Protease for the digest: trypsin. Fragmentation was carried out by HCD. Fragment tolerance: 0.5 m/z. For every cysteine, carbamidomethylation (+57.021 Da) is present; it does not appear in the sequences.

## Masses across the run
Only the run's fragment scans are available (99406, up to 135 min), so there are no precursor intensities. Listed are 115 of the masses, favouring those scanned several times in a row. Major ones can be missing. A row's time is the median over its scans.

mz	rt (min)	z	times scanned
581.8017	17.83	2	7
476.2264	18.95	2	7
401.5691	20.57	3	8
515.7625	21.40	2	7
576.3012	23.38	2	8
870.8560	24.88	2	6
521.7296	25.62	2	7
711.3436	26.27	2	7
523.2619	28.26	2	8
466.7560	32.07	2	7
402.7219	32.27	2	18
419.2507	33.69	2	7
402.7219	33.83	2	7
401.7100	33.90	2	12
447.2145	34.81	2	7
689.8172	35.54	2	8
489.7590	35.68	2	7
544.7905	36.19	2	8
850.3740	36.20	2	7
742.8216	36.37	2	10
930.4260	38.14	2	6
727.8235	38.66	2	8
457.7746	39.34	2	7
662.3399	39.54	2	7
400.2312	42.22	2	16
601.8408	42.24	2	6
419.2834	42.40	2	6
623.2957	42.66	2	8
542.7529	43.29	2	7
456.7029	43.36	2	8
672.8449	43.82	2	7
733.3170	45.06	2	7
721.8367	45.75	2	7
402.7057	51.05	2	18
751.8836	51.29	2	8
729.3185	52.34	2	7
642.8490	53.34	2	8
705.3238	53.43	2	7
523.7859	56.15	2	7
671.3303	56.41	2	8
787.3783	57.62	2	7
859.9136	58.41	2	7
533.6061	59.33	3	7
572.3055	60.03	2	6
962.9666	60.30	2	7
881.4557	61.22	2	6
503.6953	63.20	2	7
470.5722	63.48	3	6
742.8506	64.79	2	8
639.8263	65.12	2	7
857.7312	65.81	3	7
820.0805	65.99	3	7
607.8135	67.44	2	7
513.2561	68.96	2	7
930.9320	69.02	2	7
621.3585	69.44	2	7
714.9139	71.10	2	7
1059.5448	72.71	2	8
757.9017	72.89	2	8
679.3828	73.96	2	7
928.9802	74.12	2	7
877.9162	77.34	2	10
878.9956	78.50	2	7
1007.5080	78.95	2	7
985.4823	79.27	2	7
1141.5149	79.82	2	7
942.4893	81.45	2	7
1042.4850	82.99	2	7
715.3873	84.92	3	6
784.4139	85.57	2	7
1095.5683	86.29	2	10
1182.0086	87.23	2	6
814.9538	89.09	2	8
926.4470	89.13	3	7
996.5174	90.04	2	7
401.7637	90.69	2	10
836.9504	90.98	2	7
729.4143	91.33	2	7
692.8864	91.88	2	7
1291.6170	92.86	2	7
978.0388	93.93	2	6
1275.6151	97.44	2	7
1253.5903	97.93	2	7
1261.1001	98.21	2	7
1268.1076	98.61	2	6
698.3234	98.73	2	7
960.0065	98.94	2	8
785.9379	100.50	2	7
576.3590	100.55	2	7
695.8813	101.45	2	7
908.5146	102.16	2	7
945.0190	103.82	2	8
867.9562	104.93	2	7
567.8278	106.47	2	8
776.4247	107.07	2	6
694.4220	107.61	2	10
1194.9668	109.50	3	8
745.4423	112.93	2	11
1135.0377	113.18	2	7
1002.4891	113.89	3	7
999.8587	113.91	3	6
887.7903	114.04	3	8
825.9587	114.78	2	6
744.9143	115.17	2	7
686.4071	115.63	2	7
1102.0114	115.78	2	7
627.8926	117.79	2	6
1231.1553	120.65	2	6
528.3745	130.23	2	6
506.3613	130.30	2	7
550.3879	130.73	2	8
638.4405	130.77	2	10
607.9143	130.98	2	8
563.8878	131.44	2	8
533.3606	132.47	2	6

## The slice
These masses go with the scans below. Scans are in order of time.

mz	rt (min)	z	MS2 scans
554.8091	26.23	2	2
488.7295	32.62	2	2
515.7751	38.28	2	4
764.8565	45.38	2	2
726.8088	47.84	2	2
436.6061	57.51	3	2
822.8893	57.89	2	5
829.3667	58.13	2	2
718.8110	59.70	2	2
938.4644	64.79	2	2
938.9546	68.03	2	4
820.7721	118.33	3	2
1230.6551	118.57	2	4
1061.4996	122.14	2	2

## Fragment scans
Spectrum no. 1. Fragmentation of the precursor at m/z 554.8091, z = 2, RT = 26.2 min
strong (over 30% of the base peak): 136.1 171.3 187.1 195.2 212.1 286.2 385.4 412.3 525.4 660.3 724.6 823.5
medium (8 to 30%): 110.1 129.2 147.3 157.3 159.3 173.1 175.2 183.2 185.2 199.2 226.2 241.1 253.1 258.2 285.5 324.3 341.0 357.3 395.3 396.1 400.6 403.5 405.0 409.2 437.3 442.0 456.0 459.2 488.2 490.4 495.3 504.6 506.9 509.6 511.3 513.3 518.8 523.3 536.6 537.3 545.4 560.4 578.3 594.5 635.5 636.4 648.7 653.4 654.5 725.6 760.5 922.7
Assigned peaks:
ion	m/z
imm H	110.1
y1	147.3
b2	187.1
a3	258.2
b3	286.2
a4	357.3
b4	385.4
y4	412.3
y5	525.4
y6-NH3	636.4
y6	653.4
y6 iso1	654.5
y7	724.6
y7 iso1	725.6
y8	823.5
y9	922.7
Best candidate: GEVVAQIGHAK, probability 99%

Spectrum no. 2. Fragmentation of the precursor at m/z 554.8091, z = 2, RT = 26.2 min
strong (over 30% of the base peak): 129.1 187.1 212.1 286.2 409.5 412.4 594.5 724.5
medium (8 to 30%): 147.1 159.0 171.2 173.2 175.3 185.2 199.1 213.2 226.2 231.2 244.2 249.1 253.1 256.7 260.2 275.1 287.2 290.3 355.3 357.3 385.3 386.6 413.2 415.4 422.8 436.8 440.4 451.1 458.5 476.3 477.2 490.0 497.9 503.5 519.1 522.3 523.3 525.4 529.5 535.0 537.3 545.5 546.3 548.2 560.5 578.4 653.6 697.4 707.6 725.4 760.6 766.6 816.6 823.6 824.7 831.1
The same precursor as scan 1 and at about the same time. Shared peaks include that scan's b2, b3, b4, y1, y5, y6, y7 and y8.
Assigned peaks:
ion	m/z
y1	147.1
b2	187.1
b3	286.2
y3	355.3
a4	357.3
b4	385.3
y4 or y8++	412.4
y5	525.4
y6	653.6
b7	697.4
y7	724.5
y7 iso1	725.4
y8	823.6
Best candidate: GEVVAQIGHAK, probability 99%

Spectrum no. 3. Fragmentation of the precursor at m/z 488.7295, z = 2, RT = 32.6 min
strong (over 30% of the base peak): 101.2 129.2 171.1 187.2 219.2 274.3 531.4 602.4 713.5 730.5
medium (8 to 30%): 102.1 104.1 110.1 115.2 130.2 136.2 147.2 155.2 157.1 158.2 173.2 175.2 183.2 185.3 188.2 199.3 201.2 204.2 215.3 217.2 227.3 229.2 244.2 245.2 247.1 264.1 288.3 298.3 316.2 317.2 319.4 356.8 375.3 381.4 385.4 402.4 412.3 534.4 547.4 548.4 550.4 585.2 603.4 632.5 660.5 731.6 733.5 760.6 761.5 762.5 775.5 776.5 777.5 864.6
Assigned peaks:
ion	m/z
imm M	104.1
y1	175.2
a2	219.2
b2-H2O	229.2
b2	247.1
y2	288.3
b3	375.3
y3	402.4
y4	531.4
y5	602.4
y5 iso1	603.4
y6	730.5
y6 iso1	731.6
Best candidate: DMQAENLR, probability 99%

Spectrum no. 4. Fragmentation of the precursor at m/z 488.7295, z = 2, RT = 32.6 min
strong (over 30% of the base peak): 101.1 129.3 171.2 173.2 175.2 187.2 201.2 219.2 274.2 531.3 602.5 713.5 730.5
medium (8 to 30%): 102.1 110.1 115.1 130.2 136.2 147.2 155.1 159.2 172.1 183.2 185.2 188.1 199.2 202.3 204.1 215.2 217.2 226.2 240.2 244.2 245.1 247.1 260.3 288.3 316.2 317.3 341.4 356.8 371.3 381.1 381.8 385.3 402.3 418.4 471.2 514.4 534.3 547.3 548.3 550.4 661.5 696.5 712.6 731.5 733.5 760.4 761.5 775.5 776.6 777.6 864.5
Same precursor as scan 3 and at about the same time. The peaks in common include scan 3's b2, y1, y2, y3, y4, y5 and y6.
Assigned peaks:
ion	m/z
y1	175.2
a2	219.2
b2	247.1
y2	288.3
y3	402.3
y4	531.3
y5	602.5
y6	730.5
y6 iso1	731.5
Best candidate: DMQAENLR, probability 99%

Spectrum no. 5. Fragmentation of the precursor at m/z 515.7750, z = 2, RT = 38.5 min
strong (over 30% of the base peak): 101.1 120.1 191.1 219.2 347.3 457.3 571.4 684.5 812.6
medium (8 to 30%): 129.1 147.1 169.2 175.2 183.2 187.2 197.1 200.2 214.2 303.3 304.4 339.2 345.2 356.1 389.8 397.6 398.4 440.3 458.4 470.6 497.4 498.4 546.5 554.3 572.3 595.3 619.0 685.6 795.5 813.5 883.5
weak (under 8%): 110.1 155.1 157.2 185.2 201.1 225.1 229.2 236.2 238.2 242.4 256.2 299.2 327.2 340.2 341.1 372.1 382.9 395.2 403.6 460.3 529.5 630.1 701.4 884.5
Assigned peaks:
ion	m/z
y1-H2O	157.2
y1	175.2
a2	191.1
b2	219.2
b3	347.3
y4-NH3	440.3
y4	457.3
y4 iso1	458.4
b4	460.3
y5	571.4
y5 iso1	572.3
y6	684.5
y6 iso1	685.6
y7-NH3	795.5
y7	812.6
y7 iso1	813.5
y8	883.5
y8 iso1	884.5
Best candidate: FAQLNPNAR, probability 99%

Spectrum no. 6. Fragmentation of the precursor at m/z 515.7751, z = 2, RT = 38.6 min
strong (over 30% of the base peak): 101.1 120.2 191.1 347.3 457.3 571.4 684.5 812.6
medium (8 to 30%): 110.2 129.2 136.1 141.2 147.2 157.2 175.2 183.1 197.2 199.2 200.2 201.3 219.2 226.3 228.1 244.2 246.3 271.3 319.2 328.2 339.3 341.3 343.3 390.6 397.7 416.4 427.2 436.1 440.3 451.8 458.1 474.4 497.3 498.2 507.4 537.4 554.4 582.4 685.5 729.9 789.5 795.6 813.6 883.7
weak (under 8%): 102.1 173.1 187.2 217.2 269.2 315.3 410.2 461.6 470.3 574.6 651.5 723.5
The same precursor as scan 5 and at about the same time. Recurring here: that scan's b2, b3, y1, y4, y5, y6, y7 and y8.
Assigned peaks:
ion	m/z
y1-H2O	157.2
y1	175.2
a2	191.1
b2	219.2
y2	246.3
a3	319.2
b3	347.3
y4	457.3
y4 iso1	458.1
y5	571.4
b5	574.6
y6	684.5
y6 iso1	685.5
y7-NH3	795.6
y7	812.6
y7 iso1	813.6
y8	883.7
Best candidate: FAQLNPNAR, probability 99%

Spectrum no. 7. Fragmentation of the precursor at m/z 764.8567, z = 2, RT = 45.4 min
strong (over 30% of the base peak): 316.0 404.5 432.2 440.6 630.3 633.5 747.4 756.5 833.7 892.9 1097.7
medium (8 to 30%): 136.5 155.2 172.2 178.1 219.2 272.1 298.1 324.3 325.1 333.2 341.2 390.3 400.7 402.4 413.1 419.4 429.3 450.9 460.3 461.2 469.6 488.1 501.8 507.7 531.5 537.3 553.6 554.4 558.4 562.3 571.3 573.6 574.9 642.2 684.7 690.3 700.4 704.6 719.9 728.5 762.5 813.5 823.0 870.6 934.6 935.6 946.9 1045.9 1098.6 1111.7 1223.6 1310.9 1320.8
Assigned peaks:
ion	m/z
b2	219.2
b3	333.2
y4	390.3
b4	432.2
y5	461.2
y6	562.3
y7	633.5
y8	762.5
y9	833.7
y10	934.6
y11	1097.7
y11 iso1	1098.6
y13	1310.9
Best candidate: M[+15.9949]ANVYTAEATATGGR, probability 99%

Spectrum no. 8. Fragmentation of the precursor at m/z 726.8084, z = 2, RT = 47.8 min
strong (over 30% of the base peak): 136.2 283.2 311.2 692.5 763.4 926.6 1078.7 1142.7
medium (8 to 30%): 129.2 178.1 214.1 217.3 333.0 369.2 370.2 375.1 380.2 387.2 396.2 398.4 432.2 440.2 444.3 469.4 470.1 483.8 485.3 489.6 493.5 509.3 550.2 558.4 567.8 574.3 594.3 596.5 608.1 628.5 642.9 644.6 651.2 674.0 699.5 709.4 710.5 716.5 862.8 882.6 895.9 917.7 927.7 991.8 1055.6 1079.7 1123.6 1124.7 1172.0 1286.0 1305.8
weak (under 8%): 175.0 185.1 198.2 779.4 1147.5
Assigned peaks:
ion	m/z
imm Y	136.2
a2	283.2
b2	311.2
y3	387.2
b3	398.4
b4-H2O	509.3
y6	692.5
y7	763.4
y8	926.6
y8 iso1	927.7
y9	1055.6
y10	1142.7
y11	1305.8
Best candidate: FYSEYAGM[+15.9949]TPDR, probability 99%

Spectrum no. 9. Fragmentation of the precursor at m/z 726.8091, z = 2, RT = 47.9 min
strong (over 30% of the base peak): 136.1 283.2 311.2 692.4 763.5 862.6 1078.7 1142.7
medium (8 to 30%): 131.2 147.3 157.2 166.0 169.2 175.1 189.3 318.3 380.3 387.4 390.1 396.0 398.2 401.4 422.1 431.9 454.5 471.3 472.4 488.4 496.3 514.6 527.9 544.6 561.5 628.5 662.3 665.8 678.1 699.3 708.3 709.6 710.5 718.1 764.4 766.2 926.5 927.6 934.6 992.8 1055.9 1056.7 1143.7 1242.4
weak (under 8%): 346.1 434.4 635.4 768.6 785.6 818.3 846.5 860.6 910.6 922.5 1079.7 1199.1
Same precursor as scan 8 and at about the same time. Shared peaks include scan 8's b2, b3, y6, y7, y8 and y10.
Assigned peaks:
ion	m/z
imm Y	136.1
y1-H2O	157.2
y1	175.1
a2	283.2
b2	311.2
b3	398.2
y4-NH3	471.3
y4	488.4
y5	635.4
a5	662.3
y6	692.4
precursor-H2O++	718.1
y7	763.5
y7 iso1	764.4
b7	818.3
y8	926.5
y8 iso1	927.6
y10	1142.7
y10 iso1	1143.7
Best candidate: FYSEYAGM[+15.9949]TPDR, probability 99%

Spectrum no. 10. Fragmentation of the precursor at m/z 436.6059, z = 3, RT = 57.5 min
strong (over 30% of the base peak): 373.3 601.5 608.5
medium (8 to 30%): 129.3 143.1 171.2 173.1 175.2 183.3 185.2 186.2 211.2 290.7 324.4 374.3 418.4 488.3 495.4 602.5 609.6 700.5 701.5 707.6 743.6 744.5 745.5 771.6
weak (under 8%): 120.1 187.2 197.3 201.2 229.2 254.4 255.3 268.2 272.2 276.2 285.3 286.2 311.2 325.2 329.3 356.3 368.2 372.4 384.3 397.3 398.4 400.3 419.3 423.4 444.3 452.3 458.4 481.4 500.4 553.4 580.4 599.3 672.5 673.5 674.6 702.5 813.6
Assigned peaks:
ion	m/z
a2	129.3
b3++	143.1
y1	175.2
b3-NH3	268.2
y2	276.2
b3	285.3
y3-NH3	356.3
y3	373.3
y3 iso1	374.3
y4	488.3
b5	495.4
y5	601.5
y5 iso1	602.5
b6	608.5
b6 iso1	609.6
y6	700.5
y6 iso1	701.5
b7	707.6
y7	813.6
Best candidate: VGKPLIVLDPTR, probability 99%

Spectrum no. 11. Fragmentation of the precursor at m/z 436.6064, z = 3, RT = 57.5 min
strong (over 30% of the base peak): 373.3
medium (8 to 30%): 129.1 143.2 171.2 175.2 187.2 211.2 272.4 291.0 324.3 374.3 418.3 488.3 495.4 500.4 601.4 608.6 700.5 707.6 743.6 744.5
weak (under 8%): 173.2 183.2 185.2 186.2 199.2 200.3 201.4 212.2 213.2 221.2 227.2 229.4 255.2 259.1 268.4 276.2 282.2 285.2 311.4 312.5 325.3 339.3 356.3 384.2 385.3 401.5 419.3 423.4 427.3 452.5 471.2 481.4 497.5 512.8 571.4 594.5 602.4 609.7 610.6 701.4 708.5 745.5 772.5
Same precursor as scan 10 and at about the same time. The peaks in common include scan 10's b6, b7, y1, y2, y3, y4, y5 and y6.
Assigned peaks:
ion	m/z
a2	129.1
b3++	143.2
y1	175.2
y3++	187.2
y2	276.2
b3	285.2
y3-NH3	356.3
y3	373.3
y3 iso1	374.3
y4	488.3
b5	495.4
y5	601.4
y5 iso1	602.4
b6	608.6
b6 iso1	609.7
y6	700.5
y6 iso1	701.4
b7	707.6
b7 iso1	708.5
Best candidate: VGKPLIVLDPTR, probability 99%

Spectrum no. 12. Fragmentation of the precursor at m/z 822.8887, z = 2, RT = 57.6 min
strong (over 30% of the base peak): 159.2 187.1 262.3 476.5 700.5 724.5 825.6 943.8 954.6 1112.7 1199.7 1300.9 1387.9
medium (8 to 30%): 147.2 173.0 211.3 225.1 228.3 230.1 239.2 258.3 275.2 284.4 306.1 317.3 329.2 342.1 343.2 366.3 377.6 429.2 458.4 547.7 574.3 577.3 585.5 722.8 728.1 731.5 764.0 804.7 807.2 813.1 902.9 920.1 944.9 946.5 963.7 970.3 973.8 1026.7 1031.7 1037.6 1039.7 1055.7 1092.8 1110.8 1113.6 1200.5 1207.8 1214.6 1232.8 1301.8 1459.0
Assigned peaks:
ion	m/z
a2	159.2
b2	187.1
a3	230.1
b3	258.3
y2	262.3
a4	317.3
y3	377.6
y5	577.3
y6	724.5
y7	825.6
y8	954.6
y9-H2O	1037.6
y9	1055.7
y10	1112.7
y10 iso1	1113.6
y11	1199.7
y12	1300.9
y12 iso1	1301.8
y13	1387.9
y14	1459.0
Best candidate: SVASTSGTETFSLDSR, probability 99%

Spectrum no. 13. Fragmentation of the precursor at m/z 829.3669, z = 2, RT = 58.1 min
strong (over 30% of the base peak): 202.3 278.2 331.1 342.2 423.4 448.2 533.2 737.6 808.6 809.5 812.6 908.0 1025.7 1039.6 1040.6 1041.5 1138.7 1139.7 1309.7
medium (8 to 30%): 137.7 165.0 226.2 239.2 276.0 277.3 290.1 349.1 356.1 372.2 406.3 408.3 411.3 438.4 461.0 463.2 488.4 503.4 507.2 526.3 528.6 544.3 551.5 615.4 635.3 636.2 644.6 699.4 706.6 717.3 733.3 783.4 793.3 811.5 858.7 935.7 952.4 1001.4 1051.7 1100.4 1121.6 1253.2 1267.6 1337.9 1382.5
Assigned peaks:
ion	m/z
b3	202.3
b5	406.3
y3	423.4
b6-NH3	503.4
y4	551.5
y5	737.6
y6	808.6
y9	1051.7
y10	1138.7
y12	1309.7
Best candidate: GGSM[+15.9949]GNSGSVAWQFEK, probability 99%

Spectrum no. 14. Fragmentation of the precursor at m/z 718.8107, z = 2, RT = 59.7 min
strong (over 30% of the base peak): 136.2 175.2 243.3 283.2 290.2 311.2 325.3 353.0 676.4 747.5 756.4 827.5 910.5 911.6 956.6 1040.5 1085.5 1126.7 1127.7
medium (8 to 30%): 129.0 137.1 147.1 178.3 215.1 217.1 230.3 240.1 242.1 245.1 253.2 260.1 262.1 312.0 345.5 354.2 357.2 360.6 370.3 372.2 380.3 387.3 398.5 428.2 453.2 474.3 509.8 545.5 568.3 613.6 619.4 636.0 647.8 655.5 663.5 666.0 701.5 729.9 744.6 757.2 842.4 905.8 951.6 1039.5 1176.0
Compared with scan 8, the neutral mass is about 16.00 Da lighter. The peaks in common include that scan's b2 and y3. Shifted by that mass: that scan's y6 to 676.4, y7 to 747.5, y8 to 910.5, y9 to 1039.5, y10 to 1126.7.
Assigned peaks:
ion	m/z
imm Y	136.2
y1	175.2
a2	283.2
y2	290.2
b2	311.2
a3 or y3-NH3	370.3
b3-H2O	380.3
y3	387.3
y5	619.4
y6	676.4
y7	747.5
y8	910.5
y9	1039.5
y10	1126.7
y10 iso1	1127.7
Best candidate: FYSEYAGMTPDR, probability 99%

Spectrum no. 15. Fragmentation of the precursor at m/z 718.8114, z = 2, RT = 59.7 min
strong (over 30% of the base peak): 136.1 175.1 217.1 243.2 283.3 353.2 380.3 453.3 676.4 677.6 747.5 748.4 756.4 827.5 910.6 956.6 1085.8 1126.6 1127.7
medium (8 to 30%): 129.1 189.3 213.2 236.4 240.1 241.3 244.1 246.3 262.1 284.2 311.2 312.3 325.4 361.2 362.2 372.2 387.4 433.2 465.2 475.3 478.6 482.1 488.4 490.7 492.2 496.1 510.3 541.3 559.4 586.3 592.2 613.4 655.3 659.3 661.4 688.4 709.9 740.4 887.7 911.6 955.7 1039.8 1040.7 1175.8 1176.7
Same precursor as scan 14 and at about the same time. Shared peaks include scan 14's b2, y1, y3, y6, y7, y8 and y10.
Assigned peaks:
ion	m/z
imm Y	136.1
y1	175.1
a2	283.3
b2	311.2
b3-H2O	380.3
y3	387.4
y4	488.4
y6	676.4
y6 iso1	677.6
precursor-H2O++	709.9
y7	747.5
y7 iso1	748.4
y8	910.6
y8 iso1	911.6
y10	1126.6
y10 iso1	1127.7
Best candidate: FYSEYAGMTPDR, probability 99%

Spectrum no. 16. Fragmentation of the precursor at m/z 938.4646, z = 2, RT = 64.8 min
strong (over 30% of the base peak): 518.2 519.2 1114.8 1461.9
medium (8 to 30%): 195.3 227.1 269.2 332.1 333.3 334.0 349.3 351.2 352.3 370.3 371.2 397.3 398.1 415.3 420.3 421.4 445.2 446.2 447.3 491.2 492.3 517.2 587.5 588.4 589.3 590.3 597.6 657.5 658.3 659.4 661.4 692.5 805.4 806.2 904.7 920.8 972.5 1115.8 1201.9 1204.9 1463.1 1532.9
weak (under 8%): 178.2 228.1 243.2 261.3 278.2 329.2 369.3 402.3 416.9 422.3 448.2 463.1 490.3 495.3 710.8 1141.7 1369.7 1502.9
Assigned peaks:
ion	m/z
b3	243.2
b5-H2O	397.3
b5	415.3
y5	490.3
b6-NH3	495.3
y6-H2O	587.5
y6-NH3	588.4
b7-H2O	657.5
b7-NH3	658.3
b7-NH3 iso1	659.4
y7	692.5
y8	805.4
y9	904.7
b10	972.5
y11	1114.8
y11 iso1	1115.8
y12	1201.9
b14-NH3	1369.7
y14	1461.9
y14 iso1	1463.1
y15	1532.9
Best candidate: GGQTAPYSPLVISDNGGSR, probability 99%

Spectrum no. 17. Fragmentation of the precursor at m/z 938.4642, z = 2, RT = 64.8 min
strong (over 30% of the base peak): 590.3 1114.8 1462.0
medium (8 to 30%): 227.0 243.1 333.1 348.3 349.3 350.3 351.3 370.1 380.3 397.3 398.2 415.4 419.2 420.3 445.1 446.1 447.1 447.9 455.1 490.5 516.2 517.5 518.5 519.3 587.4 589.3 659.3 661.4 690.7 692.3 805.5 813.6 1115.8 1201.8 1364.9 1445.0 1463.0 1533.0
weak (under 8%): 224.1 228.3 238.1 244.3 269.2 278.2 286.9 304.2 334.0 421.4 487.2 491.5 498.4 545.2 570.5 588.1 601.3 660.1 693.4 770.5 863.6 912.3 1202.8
Same precursor as scan 16 and at about the same time. Recurring here: that scan's b5, y5, y7, y8, y11, y12, y14 and y15.
Assigned peaks:
ion	m/z
b3	243.1
b5-H2O	397.3
b5	415.4
y5	490.5
y6-H2O	587.4
y7	692.3
y7 iso1	693.4
y8	805.5
y11	1114.8
y11 iso1	1115.8
y12	1201.8
y12 iso1	1202.8
y13	1364.9
y14	1462.0
y14 iso1	1463.0
y15	1533.0
Best candidate: GGQTAPYSPLVISDNGGSR, probability 99%

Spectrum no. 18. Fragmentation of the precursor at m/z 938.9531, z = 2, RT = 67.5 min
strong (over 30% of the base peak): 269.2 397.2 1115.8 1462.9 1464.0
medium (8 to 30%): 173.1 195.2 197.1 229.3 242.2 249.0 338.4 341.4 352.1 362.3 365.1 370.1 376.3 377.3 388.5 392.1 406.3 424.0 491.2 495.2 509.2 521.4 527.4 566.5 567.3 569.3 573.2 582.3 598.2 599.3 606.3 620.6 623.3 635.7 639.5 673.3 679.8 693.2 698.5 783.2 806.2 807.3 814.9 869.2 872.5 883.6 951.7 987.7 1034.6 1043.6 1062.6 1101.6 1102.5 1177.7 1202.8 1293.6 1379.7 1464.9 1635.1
Assigned peaks:
ion	m/z
y4	376.3
b5-H2O	397.2
y5	491.2
b6-NH3	495.2
y6	606.3
y7	693.2
y11	1115.8
y12	1202.8
y14	1462.9
y14 iso1	1464.0
y16	1635.1
Best candidate: GGQTAPYSPLVISDN[+0.9840]GGSR, probability 95%

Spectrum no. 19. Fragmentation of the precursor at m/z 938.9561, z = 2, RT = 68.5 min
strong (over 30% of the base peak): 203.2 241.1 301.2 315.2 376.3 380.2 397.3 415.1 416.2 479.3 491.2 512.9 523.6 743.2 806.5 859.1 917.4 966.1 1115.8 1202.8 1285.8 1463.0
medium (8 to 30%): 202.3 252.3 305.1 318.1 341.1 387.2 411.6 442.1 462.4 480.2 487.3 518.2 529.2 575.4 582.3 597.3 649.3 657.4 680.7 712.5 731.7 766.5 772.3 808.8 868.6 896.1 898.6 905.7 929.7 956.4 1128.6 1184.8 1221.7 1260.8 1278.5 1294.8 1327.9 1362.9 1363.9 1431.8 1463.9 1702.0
The same precursor as scan 18. The peaks in common include that scan's y4, y5, y11, y12 and y14.
Assigned peaks:
ion	m/z
y4	376.3
b5-H2O	397.3
b5	415.1
y5	491.2
b7-H2O	657.4
y8	806.5
y9	905.7
y11	1115.8
b12	1184.8
y12	1202.8
y14	1463.0
y14 iso1	1463.9
Best candidate: GGQTAPYSPLVISDN[+0.9840]GGSR, probability 99%

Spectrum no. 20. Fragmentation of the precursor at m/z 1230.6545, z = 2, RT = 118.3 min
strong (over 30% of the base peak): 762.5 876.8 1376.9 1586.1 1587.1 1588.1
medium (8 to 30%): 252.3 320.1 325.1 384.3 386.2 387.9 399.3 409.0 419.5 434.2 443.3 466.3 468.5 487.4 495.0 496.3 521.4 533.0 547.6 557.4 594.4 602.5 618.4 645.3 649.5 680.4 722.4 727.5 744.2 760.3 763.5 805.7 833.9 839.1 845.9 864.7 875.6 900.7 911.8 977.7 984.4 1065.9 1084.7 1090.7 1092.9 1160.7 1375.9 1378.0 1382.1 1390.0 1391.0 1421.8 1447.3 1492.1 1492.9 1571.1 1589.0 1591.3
Assigned peaks:
ion	m/z
b3	320.1
y5	594.4
b6-H2O	645.3
y6	722.4
b7	762.5
b8	875.6
y12	1375.9
y14	1586.1
Best candidate: FGDITEVIPLPNLTEVQVNSFK, probability 90%

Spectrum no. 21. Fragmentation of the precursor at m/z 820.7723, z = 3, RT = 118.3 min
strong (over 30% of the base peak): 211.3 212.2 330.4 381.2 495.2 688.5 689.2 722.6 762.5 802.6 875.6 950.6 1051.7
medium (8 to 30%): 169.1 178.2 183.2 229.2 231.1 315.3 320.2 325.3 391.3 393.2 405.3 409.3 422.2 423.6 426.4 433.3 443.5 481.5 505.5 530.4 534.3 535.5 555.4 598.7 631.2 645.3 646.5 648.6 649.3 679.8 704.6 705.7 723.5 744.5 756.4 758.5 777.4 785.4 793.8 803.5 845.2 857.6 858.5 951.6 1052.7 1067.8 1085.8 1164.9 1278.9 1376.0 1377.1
Same neutral mass as scan 20, at another charge and at about the same time. Recurring here: that scan's b3, b7, b8 and y6.
Assigned peaks:
ion	m/z
b3	320.2
y3	381.2
a4	405.3
b4	433.3
y4	495.2
b5	534.3
b6-H2O	645.3
b12++	649.3
y12++	688.5
y6	722.6
b7-H2O	744.5
b7	762.5
y14++	793.8
b8-H2O	857.6
b8-H2O iso1	858.5
b8	875.6
y8	950.6
y8 iso1	951.6
y9	1051.7
y9 iso1	1052.7
b10	1085.8
y10	1164.9
y11	1278.9
Best candidate: FGDITEVIPLPNLTEVQVNSFK, probability 99%

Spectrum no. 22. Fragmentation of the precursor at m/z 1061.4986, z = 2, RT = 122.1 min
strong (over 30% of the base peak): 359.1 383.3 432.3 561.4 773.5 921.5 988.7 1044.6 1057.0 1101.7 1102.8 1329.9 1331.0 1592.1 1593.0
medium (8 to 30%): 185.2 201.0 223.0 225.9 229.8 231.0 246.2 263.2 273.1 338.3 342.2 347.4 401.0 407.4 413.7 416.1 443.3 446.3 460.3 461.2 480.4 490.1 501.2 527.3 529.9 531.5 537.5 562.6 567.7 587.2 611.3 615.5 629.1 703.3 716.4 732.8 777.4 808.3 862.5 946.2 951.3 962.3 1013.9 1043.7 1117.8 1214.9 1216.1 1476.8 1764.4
Assigned peaks:
ion	m/z
y2	246.2
b3-NH3	342.2
b3	359.1
a4	432.3
b4-NH3	443.3
y4	446.3
b4	460.3
b5	531.5
y5	561.4
y7	773.5
y9	988.7
y10	1101.7
y11	1214.9
y11 iso1	1216.1
y12	1329.9
y12 iso1	1331.0
y13	1476.8
y14	1592.1
y14 iso1	1593.0
Best candidate: DNETADFDLLSQVLDEAAR, probability 99%

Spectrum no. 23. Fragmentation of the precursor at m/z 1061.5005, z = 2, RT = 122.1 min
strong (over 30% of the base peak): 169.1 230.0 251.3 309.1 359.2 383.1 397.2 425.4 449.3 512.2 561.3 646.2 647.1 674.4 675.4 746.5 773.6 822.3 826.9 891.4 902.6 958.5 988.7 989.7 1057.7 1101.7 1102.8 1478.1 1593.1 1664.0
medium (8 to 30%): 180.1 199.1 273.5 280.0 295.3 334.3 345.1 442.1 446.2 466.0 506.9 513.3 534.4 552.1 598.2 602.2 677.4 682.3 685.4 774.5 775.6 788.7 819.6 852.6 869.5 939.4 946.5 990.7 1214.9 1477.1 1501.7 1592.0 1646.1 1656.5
The same precursor as scan 22 and at about the same time. Shared peaks include that scan's y4, y5, y7, y9, y10, y11, y13 and y14.
Assigned peaks:
ion	m/z
b2	230.0
b3	359.2
b4-H2O	442.1
y4	446.2
y5	561.3
b6	646.2
y6	674.4
y6 iso1	675.4
y7	773.6
y7 iso1	774.5
b8-NH3	891.4
y9	988.7
y10	1101.7
y10 iso1	1102.8
y11	1214.9
y13	1477.1
y14	1592.0
Best candidate: DNETADFDLLSQVLDEAAR, probability 99%

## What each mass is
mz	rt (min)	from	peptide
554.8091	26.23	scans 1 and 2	GEVVAQIGHAK
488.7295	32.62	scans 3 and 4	DMQAENLR
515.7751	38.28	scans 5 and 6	FAQLNPNAR
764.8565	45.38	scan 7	M[+15.9949]ANVYTAEATATGGR
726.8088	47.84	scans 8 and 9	FYSEYAGM[+15.9949]TPDR
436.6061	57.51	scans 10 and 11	VGKPLIVLDPTR
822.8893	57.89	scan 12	SVASTSGTETFSLDSR
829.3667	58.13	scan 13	GGSM[+15.9949]GNSGSVAWQFEK
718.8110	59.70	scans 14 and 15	FYSEYAGMTPDR
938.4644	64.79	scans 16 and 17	GGQTAPYSPLVISDNGGSR
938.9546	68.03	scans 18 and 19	GGQTAPYSPLVISDN[+0.9840]GGSR
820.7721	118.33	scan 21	FGDITEVIPLPNLTEVQVNSFK
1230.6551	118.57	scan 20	FGDITEVIPLPNLTEVQVNSFK
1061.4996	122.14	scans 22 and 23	DNETADFDLLSQVLDEAAR